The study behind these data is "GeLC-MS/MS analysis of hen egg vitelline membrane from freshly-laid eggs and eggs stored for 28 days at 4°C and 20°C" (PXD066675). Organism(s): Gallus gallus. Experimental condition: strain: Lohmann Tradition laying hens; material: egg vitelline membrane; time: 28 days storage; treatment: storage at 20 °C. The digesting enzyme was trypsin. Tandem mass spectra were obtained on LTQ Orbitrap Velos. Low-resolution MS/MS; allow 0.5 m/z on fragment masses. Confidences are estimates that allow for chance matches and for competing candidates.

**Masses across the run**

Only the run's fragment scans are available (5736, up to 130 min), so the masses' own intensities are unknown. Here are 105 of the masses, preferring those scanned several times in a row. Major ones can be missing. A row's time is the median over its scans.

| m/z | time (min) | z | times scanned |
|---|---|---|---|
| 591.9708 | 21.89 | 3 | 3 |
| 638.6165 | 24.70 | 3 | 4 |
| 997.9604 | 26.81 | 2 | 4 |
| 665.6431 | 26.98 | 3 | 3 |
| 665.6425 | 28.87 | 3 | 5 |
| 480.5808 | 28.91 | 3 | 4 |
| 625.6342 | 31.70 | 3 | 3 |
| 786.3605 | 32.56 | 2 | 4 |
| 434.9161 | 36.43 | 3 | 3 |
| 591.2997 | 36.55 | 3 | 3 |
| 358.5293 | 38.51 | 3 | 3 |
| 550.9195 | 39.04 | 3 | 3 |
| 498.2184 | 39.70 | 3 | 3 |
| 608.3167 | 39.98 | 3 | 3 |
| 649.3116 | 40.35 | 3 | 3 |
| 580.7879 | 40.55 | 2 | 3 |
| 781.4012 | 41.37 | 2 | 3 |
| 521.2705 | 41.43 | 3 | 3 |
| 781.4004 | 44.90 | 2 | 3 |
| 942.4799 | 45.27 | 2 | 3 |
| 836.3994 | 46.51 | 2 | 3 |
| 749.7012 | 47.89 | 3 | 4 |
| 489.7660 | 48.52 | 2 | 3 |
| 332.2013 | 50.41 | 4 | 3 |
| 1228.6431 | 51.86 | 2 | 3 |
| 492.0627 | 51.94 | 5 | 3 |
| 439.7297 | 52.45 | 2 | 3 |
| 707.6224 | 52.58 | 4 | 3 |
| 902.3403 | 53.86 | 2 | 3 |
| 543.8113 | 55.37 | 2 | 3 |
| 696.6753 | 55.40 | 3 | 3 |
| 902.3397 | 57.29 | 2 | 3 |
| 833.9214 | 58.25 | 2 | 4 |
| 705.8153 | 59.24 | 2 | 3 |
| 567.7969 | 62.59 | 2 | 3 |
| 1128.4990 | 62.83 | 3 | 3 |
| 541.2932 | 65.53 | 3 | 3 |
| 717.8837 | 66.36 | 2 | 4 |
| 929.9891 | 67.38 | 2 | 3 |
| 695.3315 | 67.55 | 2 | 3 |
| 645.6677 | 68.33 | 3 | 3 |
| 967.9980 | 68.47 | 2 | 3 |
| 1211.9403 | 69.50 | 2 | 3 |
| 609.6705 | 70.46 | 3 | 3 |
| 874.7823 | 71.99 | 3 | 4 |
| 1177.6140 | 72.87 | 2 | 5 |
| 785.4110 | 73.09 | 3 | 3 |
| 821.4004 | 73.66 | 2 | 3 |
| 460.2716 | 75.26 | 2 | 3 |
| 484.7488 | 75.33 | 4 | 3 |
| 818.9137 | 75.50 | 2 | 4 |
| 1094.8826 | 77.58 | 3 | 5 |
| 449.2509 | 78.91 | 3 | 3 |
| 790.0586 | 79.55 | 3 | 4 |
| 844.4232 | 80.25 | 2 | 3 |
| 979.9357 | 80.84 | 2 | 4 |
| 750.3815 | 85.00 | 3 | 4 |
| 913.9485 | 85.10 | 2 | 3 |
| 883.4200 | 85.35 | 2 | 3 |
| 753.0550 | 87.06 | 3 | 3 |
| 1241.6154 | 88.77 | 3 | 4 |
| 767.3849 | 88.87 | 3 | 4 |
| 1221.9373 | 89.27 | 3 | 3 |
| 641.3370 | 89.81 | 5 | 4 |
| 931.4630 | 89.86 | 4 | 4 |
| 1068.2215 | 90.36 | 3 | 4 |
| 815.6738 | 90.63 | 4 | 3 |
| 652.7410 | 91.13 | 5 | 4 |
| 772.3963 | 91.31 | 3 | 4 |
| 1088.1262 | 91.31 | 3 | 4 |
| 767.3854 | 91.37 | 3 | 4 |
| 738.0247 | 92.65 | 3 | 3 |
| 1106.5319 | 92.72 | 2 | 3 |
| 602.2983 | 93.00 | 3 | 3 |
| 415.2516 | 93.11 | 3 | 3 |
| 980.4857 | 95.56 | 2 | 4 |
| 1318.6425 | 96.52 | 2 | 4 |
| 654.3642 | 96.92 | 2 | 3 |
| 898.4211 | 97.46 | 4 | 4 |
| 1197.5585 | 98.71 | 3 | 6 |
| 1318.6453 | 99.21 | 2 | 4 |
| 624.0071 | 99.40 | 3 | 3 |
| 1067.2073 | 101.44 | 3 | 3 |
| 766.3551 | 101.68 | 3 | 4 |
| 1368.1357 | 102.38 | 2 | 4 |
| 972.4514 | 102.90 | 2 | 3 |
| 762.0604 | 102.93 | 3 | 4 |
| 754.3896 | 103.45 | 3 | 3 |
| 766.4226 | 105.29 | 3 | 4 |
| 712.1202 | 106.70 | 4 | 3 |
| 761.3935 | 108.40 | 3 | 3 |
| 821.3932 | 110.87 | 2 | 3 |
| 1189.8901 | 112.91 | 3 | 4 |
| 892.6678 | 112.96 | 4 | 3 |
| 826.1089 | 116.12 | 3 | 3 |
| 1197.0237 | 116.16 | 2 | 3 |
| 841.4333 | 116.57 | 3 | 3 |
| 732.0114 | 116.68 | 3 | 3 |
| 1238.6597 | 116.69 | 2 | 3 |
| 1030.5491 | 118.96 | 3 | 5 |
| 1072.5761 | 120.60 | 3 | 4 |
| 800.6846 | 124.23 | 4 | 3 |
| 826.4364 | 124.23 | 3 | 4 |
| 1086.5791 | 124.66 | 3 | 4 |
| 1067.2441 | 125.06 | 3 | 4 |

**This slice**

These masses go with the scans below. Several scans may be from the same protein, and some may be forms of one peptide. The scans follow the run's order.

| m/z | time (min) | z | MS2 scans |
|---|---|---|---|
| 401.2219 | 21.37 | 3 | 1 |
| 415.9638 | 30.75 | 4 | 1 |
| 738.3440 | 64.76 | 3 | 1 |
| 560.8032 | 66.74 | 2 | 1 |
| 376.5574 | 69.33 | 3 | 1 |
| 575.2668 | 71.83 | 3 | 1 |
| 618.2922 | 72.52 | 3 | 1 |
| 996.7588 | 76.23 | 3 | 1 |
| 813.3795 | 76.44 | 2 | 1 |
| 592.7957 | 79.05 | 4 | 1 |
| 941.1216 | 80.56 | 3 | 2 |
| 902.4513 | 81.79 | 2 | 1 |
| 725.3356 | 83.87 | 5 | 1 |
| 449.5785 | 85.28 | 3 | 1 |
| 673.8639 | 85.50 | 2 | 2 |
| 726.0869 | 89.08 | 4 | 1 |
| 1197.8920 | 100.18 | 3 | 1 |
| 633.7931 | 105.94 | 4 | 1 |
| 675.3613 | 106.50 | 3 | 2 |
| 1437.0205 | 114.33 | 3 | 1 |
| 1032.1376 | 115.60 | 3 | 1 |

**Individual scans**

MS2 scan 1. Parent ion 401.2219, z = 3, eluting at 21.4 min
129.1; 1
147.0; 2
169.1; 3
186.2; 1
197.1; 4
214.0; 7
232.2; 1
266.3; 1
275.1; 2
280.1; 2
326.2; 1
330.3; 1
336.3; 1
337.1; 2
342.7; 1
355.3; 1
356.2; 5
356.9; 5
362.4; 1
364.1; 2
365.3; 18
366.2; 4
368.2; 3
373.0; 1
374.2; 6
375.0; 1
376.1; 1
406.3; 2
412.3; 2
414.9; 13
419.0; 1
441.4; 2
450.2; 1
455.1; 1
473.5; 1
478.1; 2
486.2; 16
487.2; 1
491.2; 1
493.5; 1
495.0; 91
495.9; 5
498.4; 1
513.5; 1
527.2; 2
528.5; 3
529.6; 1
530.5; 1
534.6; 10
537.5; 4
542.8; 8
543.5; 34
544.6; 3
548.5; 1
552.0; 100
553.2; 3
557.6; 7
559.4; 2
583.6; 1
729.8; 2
Likeliest peptide: VNC[+57.0215]VGLFHKK - secure
Matched peaks: 197.1 b2-NH3; 214.0 b2; 365.3 y6^2+; 374.2 b3; 375.0 b3 isotope; 414.9 y7^2+; 486.2 y8-NH3^2+ or y8-H2O^2+; 495.0 y8^2+; 528.5 b9^2+; 552.0 y9^2+; 559.4 y4

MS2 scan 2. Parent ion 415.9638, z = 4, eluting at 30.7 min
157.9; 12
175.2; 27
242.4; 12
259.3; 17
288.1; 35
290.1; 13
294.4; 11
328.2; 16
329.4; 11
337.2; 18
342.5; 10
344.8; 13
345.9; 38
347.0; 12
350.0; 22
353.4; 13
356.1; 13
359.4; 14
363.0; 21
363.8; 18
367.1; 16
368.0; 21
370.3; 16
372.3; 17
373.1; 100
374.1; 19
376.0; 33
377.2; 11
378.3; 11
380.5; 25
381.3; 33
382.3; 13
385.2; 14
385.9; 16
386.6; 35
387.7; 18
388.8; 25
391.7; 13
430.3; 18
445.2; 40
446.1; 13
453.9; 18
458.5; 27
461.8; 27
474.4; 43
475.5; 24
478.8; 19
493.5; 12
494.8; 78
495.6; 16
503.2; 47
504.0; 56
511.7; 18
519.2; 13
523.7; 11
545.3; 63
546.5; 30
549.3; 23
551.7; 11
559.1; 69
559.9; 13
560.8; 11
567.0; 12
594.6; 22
Likeliest peptide: NRC[+57.0215]KGTD[+57.0215]VQAWIR - uncertain / NRC[+57.0215]K[+57.0215]GTDVQAWIR - outside chance
Matched peaks, assuming the first: 175.2 y1; 288.1 y2; 359.4 b6^2+; 373.1 b9^3+; 386.6 y6^2+; 445.2 b7^2+; 474.4 y3; 494.8 b8^2+; 545.3 y4; 546.5 y4 isotope; 559.1 b9^2+ or b4

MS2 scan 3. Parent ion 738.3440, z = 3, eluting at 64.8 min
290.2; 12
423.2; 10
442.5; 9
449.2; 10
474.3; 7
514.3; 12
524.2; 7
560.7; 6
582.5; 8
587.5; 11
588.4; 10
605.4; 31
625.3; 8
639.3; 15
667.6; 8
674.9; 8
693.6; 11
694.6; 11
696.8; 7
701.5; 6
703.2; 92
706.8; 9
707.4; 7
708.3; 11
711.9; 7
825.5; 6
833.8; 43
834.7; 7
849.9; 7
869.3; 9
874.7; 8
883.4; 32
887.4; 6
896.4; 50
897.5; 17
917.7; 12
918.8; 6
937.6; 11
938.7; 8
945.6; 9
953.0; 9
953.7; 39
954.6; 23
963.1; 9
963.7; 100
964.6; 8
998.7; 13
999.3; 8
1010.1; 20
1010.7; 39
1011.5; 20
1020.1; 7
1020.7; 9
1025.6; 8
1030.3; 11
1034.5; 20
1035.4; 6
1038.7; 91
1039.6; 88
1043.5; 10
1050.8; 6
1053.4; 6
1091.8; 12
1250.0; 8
Likeliest peptide: HGLDNYRGYSLGNW[+31.9898]VC[+57.0215]AAK - probable
Matched peaks: 290.2 b3-H2O; 423.2 b4; 449.2 y4; 582.5 b10^2+; 639.3 b11^2+; 667.6 b12^2+; 833.8 b14^2+; 883.4 b15^2+; 896.4 y15^2+ or b8-NH3; 937.6 y8; 938.7 y8 isotope; 953.7 y16^2+; 963.1 b16^2+; 998.7 b17^2+; 1010.1 y17^2+; 1038.7 y18^2+

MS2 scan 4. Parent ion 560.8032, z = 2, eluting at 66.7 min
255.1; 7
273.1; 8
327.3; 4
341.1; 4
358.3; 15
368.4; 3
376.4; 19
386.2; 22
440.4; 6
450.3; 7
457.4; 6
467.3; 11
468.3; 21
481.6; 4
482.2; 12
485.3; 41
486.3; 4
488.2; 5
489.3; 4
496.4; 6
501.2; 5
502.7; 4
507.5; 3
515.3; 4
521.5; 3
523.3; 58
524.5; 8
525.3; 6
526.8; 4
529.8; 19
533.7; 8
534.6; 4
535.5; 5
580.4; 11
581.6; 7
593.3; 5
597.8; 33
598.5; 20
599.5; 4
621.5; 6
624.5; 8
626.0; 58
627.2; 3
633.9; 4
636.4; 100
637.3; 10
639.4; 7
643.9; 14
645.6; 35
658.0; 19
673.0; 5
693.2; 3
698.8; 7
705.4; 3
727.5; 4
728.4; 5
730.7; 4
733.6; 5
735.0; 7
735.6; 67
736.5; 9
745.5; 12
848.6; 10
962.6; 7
Likeliest peptide: GTNLVLFNDK - secure
Matched peaks: 255.1 b3-H2O; 273.1 b3; 358.3 a4 or y3-H2O; 376.4 y3; 386.2 b4; 457.4 a5; 467.3 b5-H2O; 468.3 b5-NH3; 485.3 b5; 486.3 b5 isotope; 523.3 y4; 580.4 b6-H2O; 598.5 b6; 599.5 b6 isotope; 636.4 y5; 637.3 y5 isotope; 727.5 b7-H2O; 728.4 b7-NH3; 735.6 y6; 736.5 y6 isotope; 745.5 b7; 848.6 y7; 962.6 y8

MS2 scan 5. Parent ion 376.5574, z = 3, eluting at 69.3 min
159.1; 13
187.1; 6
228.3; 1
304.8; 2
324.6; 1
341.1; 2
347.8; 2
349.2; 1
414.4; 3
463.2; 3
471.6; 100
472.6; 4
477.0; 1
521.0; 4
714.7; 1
Likeliest peptide: SVNIH[+57.0215]LLFK - probable
Matched peaks: 159.1 a2; 187.1 b2; 304.8 b5^2+; 347.8 y8^3+; 471.6 y7^2+; 521.0 y8^2+; 714.7 y5

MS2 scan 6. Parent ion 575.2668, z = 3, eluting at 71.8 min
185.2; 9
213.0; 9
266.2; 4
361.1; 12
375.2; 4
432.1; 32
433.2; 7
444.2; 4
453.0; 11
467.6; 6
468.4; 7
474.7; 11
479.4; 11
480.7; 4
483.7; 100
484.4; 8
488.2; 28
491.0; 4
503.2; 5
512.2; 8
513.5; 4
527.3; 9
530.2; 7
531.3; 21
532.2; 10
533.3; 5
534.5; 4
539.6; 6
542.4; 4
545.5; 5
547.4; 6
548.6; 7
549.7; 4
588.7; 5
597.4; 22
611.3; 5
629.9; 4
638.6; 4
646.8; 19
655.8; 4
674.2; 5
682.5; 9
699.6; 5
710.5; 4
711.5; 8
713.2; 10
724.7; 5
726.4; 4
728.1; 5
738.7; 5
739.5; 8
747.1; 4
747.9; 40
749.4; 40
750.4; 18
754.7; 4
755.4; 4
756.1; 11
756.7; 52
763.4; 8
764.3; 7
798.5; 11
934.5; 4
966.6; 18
Likeliest peptide: IVSDGNGM[+15.9949]NAW[+31.9898]VAWR - probable
Matched peaks: 185.2 a2; 213.0 b2; 361.1 y2; 432.1 y3; 433.2 y3 isotope; 453.0 b9^2+; 467.6 y7^2+; 479.4 b10-H2O^2+; 488.2 b10^2+; 531.3 y4; 597.4 b11^2+; 646.8 b12^2+; 682.5 b13^2+; 713.2 y12^2+; 749.4 y5; 750.4 y5 isotope; 756.7 y13^2+; 934.5 y7

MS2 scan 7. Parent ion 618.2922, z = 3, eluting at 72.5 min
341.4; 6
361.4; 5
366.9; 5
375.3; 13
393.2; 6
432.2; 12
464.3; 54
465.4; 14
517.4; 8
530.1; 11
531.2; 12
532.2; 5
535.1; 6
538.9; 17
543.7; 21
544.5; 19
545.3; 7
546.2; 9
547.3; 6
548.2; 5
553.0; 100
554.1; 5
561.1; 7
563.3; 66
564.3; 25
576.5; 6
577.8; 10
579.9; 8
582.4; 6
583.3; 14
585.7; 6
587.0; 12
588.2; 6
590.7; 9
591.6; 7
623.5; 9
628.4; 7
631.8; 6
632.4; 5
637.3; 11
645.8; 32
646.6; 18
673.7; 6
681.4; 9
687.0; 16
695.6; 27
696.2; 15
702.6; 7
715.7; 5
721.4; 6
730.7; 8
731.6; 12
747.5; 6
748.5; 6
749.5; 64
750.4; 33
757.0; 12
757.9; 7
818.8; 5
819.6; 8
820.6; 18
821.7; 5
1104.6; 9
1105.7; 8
Likeliest peptide: no reliable match

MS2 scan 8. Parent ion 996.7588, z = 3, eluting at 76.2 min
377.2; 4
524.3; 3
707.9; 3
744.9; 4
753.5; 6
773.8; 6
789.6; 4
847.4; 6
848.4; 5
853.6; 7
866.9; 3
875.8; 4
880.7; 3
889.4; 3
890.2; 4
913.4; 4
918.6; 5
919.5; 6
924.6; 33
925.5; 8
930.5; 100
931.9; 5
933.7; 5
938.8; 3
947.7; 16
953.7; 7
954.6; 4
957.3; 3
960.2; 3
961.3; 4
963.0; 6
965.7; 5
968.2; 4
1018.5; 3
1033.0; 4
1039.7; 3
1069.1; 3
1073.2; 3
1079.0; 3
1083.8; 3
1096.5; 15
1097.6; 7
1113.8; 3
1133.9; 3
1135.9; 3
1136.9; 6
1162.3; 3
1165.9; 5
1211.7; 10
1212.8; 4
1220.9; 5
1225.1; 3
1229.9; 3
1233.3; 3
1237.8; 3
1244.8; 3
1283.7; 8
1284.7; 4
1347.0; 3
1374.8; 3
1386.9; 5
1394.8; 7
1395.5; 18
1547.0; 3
Likeliest peptide: LSPSFQGHVC[+57.0215]GLC[+57.0215]GNYDGN[+0.9840]GNNDFTTR - probable / LSPSFQGHVC[+57.0215]GLC[+57.0215]GNYDGNGN[+0.9840]NDFTTR - outside chance
Matched peaks, assuming the first: 744.9 y13^2+; 753.5 y6; 853.6 y15^2+; 924.6 y8; 925.5 y8 isotope; 930.5 y25^3+; 1018.5 y18^2+; 1039.7 y9; 1096.5 y10; 1097.6 y10 isotope; 1211.7 y11; 1212.8 y11 isotope; 1233.3 b23^2+; 1283.7 b12; 1284.7 b12 isotope; 1374.8 y12; 1394.8 y25^2+

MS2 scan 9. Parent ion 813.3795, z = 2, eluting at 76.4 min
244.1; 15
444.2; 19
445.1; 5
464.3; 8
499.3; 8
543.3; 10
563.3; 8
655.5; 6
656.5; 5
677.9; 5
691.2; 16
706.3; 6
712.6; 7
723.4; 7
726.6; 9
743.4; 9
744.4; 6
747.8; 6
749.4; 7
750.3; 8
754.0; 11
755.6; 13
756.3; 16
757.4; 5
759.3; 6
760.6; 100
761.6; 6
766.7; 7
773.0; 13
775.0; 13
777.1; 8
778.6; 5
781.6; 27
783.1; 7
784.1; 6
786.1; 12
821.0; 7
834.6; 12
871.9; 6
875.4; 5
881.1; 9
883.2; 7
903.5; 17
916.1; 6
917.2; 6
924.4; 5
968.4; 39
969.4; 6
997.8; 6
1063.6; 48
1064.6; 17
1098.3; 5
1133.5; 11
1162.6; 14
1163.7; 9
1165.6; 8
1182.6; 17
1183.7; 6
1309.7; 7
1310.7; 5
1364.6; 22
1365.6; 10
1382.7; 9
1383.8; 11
Likeliest peptide: MNAM[+15.9949]VC[+57.0215]C[+57.0215]SLVSIPK - secure
Matched peaks: 244.1 y2; 444.2 y4; 445.1 y4 isotope; 464.3 b4; 543.3 y5; 563.3 b5; 655.5 y11^2+; 691.2 y12^2+; 706.3 b6-NH3; 723.4 b6; 726.6 y7-NH3; 743.4 y7; 883.2 b7; 903.5 y8; 1063.6 y9; 1064.6 y9 isotope; 1162.6 y10; 1163.7 y10 isotope; 1165.6 b10-NH3; 1182.6 b10; 1183.7 b10 isotope; 1309.7 y11; 1310.7 y11 isotope; 1364.6 b12-H2O; 1382.7 b12

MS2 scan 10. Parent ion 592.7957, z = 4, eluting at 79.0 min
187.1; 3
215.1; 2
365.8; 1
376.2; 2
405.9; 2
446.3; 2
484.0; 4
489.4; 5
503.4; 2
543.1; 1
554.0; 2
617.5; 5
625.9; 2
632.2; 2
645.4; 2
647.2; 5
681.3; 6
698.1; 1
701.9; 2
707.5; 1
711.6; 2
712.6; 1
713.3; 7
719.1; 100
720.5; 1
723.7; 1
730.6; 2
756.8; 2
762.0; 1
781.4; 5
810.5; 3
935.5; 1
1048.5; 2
Likeliest peptide: TINFEKLTEWTNPNTM[+15.9949]EKR - probable
Matched peaks: 187.1 a2; 215.1 b2; 554.0 y9^2+; 632.2 b10^2+; 647.2 y10^2+; 719.1 y17^3+; 730.6 b12-H2O^2+

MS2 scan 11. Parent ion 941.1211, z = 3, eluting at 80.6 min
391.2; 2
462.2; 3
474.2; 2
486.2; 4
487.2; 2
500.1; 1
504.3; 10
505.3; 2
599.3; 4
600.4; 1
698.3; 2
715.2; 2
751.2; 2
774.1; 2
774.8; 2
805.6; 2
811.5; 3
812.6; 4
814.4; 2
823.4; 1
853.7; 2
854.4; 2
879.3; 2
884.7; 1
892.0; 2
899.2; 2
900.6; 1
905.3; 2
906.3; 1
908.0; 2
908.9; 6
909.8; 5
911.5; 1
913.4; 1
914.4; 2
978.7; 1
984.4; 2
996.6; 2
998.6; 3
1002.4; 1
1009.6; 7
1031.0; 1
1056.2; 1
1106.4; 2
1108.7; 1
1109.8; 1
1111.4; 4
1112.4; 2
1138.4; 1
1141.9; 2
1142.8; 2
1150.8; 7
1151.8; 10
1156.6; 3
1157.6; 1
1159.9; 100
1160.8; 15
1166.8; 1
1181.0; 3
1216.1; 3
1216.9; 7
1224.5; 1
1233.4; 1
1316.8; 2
Likeliest peptide: FDKLPGFGDSIEAQC[+57.0215]GTSVNVHSSLR - secure
Matched peaks: 462.2 y4; 486.2 b4-H2O; 487.2 b4-H2O isotope; 504.3 b4; 505.3 b4 isotope; 599.3 y5; 600.4 y5 isotope; 998.6 y9; 1156.6 y11; 1157.6 y11 isotope; 1159.9 y22^2+; 1181.0 b22^2+; 1216.1 y23^2+

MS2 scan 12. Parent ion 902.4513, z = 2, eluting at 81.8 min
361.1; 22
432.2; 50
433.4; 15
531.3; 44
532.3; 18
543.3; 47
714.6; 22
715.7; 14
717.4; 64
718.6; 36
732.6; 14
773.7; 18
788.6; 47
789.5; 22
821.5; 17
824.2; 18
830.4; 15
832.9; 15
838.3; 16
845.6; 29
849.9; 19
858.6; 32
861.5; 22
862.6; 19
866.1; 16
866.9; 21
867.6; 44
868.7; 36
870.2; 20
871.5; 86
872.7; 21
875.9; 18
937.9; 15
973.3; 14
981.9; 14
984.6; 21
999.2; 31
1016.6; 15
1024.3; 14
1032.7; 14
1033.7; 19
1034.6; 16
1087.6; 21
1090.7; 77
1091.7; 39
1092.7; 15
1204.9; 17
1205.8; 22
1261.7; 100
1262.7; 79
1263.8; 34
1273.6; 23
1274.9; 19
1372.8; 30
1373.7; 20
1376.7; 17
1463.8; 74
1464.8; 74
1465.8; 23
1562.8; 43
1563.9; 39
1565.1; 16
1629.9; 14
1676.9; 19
Compared with scan 6, the neutral mass is about 80.11 Da heavier. Shared peaks include scan 6's y2, y3 and y4.
Likeliest peptide: KIVSDGNGMNAWVAWR - secure
Matched peaks: 361.1 y2; 432.2 y3; 433.4 y3 isotope; 531.3 y4; 532.3 y4 isotope; 543.3 b5; 714.6 b7; 717.4 y5; 718.6 y5 isotope; 732.6 y13^2+; 788.6 y6; 789.5 y6 isotope; 1016.6 b10; 1033.7 y8; 1087.6 b11; 1090.7 y9; 1091.7 y9 isotope; 1204.9 y10; 1261.7 y11; 1262.7 y11 isotope; 1273.6 b12; 1372.8 b13; 1373.7 b13 isotope; 1376.7 y12; 1463.8 y13; 1464.8 y13 isotope; 1562.8 y14; 1563.9 y14 isotope; 1629.9 b15

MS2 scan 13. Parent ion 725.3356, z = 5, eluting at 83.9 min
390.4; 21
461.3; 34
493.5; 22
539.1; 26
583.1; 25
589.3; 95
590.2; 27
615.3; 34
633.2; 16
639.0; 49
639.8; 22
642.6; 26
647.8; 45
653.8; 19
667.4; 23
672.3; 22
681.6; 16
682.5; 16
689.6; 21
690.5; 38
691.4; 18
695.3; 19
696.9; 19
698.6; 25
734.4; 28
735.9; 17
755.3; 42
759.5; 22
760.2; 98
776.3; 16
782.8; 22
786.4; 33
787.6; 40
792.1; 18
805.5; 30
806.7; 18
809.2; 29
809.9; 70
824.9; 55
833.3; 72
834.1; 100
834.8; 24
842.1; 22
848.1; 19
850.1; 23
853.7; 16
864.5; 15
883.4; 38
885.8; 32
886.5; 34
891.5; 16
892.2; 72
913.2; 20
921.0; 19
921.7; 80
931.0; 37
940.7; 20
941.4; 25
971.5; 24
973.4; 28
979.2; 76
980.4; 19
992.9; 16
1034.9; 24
Likeliest peptide: HGLDNYRGYSLGNW[+31.9898]VC[+57.0215]AAKFESNFNTQATNR - uncertain
Matched peaks: 390.4 y3; 461.3 y4; 589.3 y5; 590.2 y5 isotope; 639.0 b11^2+; 667.4 b12^2+; 690.5 y6; 691.4 y6 isotope; 833.3 b14^2+; 850.1 y15^2+ or y22^3+

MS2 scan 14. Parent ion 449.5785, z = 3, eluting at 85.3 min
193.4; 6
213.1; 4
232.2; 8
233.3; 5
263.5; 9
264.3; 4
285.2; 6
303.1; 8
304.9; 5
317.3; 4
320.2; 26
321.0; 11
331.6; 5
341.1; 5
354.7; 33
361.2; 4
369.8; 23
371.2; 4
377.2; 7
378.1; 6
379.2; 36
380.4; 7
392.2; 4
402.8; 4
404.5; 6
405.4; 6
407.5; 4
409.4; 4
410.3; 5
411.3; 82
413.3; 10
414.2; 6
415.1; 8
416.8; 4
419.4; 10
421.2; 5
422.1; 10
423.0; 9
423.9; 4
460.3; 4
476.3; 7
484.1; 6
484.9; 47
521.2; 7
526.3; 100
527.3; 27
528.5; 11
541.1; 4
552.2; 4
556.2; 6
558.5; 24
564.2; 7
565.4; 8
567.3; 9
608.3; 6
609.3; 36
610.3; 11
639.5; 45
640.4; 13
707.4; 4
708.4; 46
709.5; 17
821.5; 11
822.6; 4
Likeliest peptide: HIATDAVLFFGR - secure
Matched peaks: 232.2 y2; 320.2 y5^2+; 354.7 b7^2+; 369.8 y6^2+; 379.2 y3; 411.3 b8^2+; 484.9 b9^2+; 526.3 y4; 527.3 y4 isotope; 558.5 b10^2+; 609.3 b6; 610.3 b6 isotope; 639.5 y5; 640.4 y5 isotope; 708.4 b7; 709.5 b7 isotope; 821.5 b8; 822.6 b8 isotope

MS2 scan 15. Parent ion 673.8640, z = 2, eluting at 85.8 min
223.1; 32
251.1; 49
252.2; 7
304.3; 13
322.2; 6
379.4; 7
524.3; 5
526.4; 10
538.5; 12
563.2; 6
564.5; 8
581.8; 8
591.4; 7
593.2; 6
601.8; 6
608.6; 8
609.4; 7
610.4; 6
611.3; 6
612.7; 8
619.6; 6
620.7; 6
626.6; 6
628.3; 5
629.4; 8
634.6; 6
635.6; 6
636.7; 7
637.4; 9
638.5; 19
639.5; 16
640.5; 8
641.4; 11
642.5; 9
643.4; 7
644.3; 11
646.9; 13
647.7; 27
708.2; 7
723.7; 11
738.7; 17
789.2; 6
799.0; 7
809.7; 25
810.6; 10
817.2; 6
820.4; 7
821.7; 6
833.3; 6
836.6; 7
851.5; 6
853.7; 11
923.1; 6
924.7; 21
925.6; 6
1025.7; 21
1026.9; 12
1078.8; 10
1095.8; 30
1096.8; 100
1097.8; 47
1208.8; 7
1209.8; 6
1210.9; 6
Likeliest peptide: HIATDAVLFFGR - secure
Matched peaks: 223.1 a2; 251.1 b2; 304.3 b3-H2O; 322.2 b3; 379.4 y3; 526.4 y4; 538.5 b5; 591.4 b6-H2O; 738.7 y6; 809.7 y7; 810.6 y7 isotope; 924.7 y8; 925.6 y8 isotope; 1025.7 y9; 1078.8 y10-H2O; 1096.8 y10; 1097.8 y10 isotope

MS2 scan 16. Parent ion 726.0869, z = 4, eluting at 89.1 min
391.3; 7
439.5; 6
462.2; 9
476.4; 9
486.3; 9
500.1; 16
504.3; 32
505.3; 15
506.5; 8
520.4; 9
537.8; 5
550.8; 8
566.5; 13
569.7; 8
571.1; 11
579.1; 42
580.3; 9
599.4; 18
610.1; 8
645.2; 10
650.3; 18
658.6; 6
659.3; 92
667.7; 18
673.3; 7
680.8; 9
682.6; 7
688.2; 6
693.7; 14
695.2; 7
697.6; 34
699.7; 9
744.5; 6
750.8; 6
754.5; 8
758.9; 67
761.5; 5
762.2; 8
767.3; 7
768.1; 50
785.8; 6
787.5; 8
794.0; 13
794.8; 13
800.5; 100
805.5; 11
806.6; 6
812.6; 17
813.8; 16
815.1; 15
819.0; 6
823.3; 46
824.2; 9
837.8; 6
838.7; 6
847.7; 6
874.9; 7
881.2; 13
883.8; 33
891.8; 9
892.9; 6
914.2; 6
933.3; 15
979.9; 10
Against scan 11, the neutral mass is about 79.98 Da heavier. Shared peaks include that scan's b4, y4 and y5.
Likeliest peptide: FDKLPGFGDS[+79.9663]IEAQC[+57.0215]GTSVNVHSSLR - probable
Matched peaks: 391.3 b3; 462.2 y4; 486.3 b4-H2O; 500.1 y9^2+ or y14-H2O^3+; 504.3 b4; 579.1 y11^2+; 580.3 b11-H3PO4^2+; 599.4 y5; 645.2 b12-H3PO4^2+; 680.8 y18^3+ or b13-H3PO4^2+; 744.5 b14-H3PO4^2+; 768.1 y21^3+; 787.5 b7-H2O; 800.5 y22^3+; 805.5 b7; 806.6 b7 isotope; 812.6 y7; 823.3 y15^2+; 914.2 y17-H3PO4^2+

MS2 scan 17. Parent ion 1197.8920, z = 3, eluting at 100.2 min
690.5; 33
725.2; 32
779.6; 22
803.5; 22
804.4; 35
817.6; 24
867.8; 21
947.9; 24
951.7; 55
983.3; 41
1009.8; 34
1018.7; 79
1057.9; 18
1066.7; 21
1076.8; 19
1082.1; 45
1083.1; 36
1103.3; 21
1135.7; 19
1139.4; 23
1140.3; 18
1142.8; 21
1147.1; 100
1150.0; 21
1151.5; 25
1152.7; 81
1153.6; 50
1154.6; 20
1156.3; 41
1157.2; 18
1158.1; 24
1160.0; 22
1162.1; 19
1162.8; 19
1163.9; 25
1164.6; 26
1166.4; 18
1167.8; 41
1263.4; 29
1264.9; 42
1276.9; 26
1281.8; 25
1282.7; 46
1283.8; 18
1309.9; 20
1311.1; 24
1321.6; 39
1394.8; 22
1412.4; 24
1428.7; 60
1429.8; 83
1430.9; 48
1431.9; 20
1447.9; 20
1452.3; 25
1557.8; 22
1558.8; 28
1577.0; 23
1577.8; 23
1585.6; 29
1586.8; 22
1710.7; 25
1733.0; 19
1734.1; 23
Likeliest peptide: HGLDN[+0.9840]YRGYSLGNWVC[+57.0215]AAKFESNFNTQATNR - outside chance / HGLDNYRGYSLGNWVC[+57.0215]AAKFESNFNTQATNR with an M+1 precursor - outside chance / HGLDNYRGYSLGN[+0.9840]WVC[+57.0215]AAKFESNFNTQATNR - outside chance / HGLDNYRGYSLGNWVC[+57.0215]AAKFESN[+0.9840]FNTQATNR - outside chance
Matched peaks, assuming the first: 690.5 y6; 725.2 b13^2+; 804.4 y7; 867.8 b15^2+; 947.9 b16^2+; 951.7 y8; 983.3 b17^2+; 1018.7 b18^2+; 1147.1 b20-H2O^2+; 1152.7 y10; 1153.6 y10 isotope; 1156.3 b20^2+; 1158.1 y20^2+; 1164.6 b10; 1281.8 y11; 1394.8 b24^2+; 1428.7 y12; 1585.6 y27^2+

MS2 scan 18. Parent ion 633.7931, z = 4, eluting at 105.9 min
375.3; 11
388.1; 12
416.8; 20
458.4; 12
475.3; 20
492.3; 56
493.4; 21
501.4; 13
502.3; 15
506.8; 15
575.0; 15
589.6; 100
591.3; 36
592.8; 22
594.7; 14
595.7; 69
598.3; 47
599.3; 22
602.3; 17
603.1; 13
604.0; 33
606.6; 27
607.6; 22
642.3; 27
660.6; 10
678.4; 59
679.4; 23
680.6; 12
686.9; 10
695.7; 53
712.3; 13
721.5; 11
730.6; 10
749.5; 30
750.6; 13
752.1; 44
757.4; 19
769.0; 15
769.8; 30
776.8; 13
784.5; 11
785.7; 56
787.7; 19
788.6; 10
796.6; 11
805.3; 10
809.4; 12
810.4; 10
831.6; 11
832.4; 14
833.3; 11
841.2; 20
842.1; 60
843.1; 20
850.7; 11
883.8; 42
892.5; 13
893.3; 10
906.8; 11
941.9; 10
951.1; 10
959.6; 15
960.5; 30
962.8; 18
Likeliest peptide: NLC[+57.0215]NIPC[+57.0215]SALLSSDITASVNC[+57.0215]AK with an aluminium ion in place of three protons (+23.958 Da) (unlocalised) - probable
Matched peaks: 388.1 b3; 492.3 y4; 493.4 y4 isotope; 502.3 b4; 591.3 y5; 595.7 y11^2+; 678.4 y6; 679.4 y6 isotope; 695.7 y13^2+; 749.5 y7; 750.6 y7 isotope; 752.1 y14^2+; 785.7 b14^2+; 787.7 y15^2+; 842.1 b15^2+; 892.5 b16^2+; 959.6 y18^2+ or b8

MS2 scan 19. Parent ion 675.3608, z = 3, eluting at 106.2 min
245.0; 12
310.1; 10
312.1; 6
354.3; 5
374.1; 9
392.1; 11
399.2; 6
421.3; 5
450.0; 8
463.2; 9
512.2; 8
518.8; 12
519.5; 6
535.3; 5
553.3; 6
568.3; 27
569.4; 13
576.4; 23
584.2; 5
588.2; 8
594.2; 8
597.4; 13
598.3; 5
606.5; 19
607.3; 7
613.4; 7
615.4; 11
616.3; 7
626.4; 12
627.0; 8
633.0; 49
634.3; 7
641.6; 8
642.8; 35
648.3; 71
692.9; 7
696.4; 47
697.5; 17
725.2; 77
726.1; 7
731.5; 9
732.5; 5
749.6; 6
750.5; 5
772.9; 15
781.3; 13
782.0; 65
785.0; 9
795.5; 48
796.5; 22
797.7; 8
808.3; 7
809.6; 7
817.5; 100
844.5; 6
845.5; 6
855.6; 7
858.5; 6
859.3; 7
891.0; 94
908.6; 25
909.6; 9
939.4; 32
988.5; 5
Likeliest peptide: M[+15.9949]PFALTPVDKLVQFM[+15.9949]VR - secure
Matched peaks: 245.0 b2; 374.1 b3-H2O; 392.1 b3; 421.3 y3; 463.2 b4; 518.8 y8^2+; 568.3 y4; 569.4 y4 isotope; 576.4 y9^2+ or b5; 606.5 b11-H2O^2+; 615.4 b11^2+; 696.4 y5; 697.5 y5 isotope; 725.2 y12^2+; 781.3 y13^2+; 795.5 y6; 796.5 y6 isotope; 817.5 y14^2+; 891.0 y15^2+; 908.6 y7; 909.6 y7 isotope; 939.4 y16^2+; 988.5 b9

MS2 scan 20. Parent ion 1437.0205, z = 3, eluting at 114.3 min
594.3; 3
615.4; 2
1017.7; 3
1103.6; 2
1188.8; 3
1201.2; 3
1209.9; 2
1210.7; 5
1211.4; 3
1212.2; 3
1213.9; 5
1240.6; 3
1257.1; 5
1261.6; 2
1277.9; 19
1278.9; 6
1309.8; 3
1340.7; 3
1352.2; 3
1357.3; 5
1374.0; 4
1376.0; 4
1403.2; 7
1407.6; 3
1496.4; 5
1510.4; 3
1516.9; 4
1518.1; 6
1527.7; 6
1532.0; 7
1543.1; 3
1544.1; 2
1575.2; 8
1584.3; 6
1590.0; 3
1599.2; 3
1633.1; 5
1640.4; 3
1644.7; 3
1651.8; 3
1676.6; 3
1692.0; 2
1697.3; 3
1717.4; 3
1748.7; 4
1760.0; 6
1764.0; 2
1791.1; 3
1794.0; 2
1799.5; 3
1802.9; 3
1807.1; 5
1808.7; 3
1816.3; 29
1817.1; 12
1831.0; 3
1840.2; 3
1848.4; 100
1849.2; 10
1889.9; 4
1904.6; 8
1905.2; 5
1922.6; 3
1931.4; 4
Likeliest peptide: NLC[+57.0215]NIPC[+57.0215]SALLSSDITASVNC[+57.0215]AKKIVSDGNGM[+15.9949]NAWVAWR - probable
Matched peaks: 1277.9 y11; 1278.9 y11 isotope; 1575.2 y29-H2O^2+; 1584.3 y29^2+; 1692.0 y15; 1760.0 b16; 1848.4 y34^2+; 1904.6 y35^2+

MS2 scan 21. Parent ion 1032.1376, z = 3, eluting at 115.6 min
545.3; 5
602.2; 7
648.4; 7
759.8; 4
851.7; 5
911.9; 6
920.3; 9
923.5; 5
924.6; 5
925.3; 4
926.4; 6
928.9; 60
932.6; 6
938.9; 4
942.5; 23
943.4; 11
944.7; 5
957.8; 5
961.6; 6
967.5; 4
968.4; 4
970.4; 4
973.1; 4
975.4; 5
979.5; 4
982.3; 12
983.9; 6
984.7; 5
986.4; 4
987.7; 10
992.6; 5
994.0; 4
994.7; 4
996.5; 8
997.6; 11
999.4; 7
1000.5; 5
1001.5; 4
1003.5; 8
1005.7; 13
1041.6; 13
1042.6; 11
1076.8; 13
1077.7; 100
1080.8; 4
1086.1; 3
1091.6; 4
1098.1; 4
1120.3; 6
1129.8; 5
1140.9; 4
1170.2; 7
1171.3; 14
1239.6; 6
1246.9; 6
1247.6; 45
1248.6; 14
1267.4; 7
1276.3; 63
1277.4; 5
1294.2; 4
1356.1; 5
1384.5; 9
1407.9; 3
Likeliest peptide: DPDGC[+57.0215]GPGWVPTPGGC[+57.0215]LGFFSRELSWSR - probable
Matched peaks: 545.3 b5; 602.2 b6; 648.4 y5; 851.7 y14^2+; 928.9 y16^2+; 942.5 b9; 943.4 b9 isotope; 1003.5 y8-NH3; 1041.6 b10; 1042.6 b10 isotope; 1170.2 y20^2+; 1239.6 b12; 1384.5 y25^2+

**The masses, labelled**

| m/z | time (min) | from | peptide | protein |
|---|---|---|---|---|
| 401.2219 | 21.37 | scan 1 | VNC[+57.0215]VGLFHKK | Chicken beta-microseminoprotein-like 3 (A0A8M0FGD4) |
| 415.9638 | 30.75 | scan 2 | NRC[+57.0215]KGTD[+57.0215]VQAWIR (only a guess) | LYZ, if the peptide is right |
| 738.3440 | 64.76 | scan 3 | HGLDNYRGYSLGNW[+31.9898]VC[+57.0215]AAK | LYZ |
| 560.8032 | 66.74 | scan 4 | GTNLVLFNDK | MUC5B |
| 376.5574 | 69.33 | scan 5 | SVNIH[+57.0215]LLFK | OVALX |
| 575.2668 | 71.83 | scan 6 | IVSDGNGM[+15.9949]NAW[+31.9898]VAWR | LYZ |
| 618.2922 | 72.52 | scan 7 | not assigned | - |
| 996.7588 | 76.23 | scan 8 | LSPSFQGHVC[+57.0215]GLC[+57.0215]GNYDGN[+0.9840]GNNDFTTR (site uncertain) | MUC5ACL |
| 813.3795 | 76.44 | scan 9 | MNAM[+15.9949]VC[+57.0215]C[+57.0215]SLVSIPK | Chicken beta-microseminoprotein-like 3 (A0A8M0FGD4) |
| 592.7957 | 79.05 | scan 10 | TINFEKLTEWTNPNTM[+15.9949]EKR | OVALX |
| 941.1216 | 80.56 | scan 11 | FDKLPGFGDSIEAQC[+57.0215]GTSVNVHSSLR | SERPINB14 |
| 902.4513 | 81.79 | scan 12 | KIVSDGNGMNAWVAWR | LYZ |
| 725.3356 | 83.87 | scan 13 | HGLDNYRGYSLGNW[+31.9898]VC[+57.0215]AAKFESNFNTQATNR (only a guess) | LYZ, if the peptide is right |
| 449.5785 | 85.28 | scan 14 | HIATDAVLFFGR | SERPINB14 (or a close relative) |
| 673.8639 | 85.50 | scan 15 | HIATDAVLFFGR | SERPINB14 (or a close relative) |
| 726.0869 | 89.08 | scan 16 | FDKLPGFGDS[+79.9663]IEAQC[+57.0215]GTSVNVHSSLR | SERPINB14 |
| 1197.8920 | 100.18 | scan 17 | HGLDN[+0.9840]YRGYSLGNWVC[+57.0215]AAKFESNFNTQATNR (modification uncertain) | LYZ |
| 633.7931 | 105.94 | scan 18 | NLC[+57.0215]NIPC[+57.0215]SALLSSDITASVNC[+57.0215]AK with an aluminium ion in place of three protons (+23.958 Da) (unlocalised) | LYZ |
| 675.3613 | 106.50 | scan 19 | M[+15.9949]PFALTPVDKLVQFM[+15.9949]VR | UMOD |
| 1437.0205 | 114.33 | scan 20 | NLC[+57.0215]NIPC[+57.0215]SALLSSDITASVNC[+57.0215]AKKIVSDGNGM[+15.9949]NAWVAWR | LYZ |
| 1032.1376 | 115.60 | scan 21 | DPDGC[+57.0215]GPGWVPTPGGC[+57.0215]LGFFSRELSWSR | Ovocleidin-17 (Q9PRS8) |

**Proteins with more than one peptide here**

- Scans 1 and 9: 2 peptides of Chicken beta-microseminoprotein-like 3 (A0A8M0FGD4). These scans cover residues 37-50 and 55-64 of its 87 residues.
- Scans 3, 6, 12, 17, 18 and 20: 6 peptides of Lysozyme C (LYZ, P00698). These scans cover residues 33-63 and 92-130 of its 147 residues. Scans 2 and 13 may belong here too.
- Scans 5 and 10: 2 peptides of Ovalbumin-related protein X (SERPINB14C) (OVALX, A0A8V0YAS0). These scans cover residues 136-144 and 318-336 of its 447 residues.
- Scans 11, 14, 15 and 16: 2 peptides of Ovalbumin (SERPINB14, P01012). These scans cover residues 60-85 and 371-382 of its 386 residues. 1 of the peptides could also come from a close relative.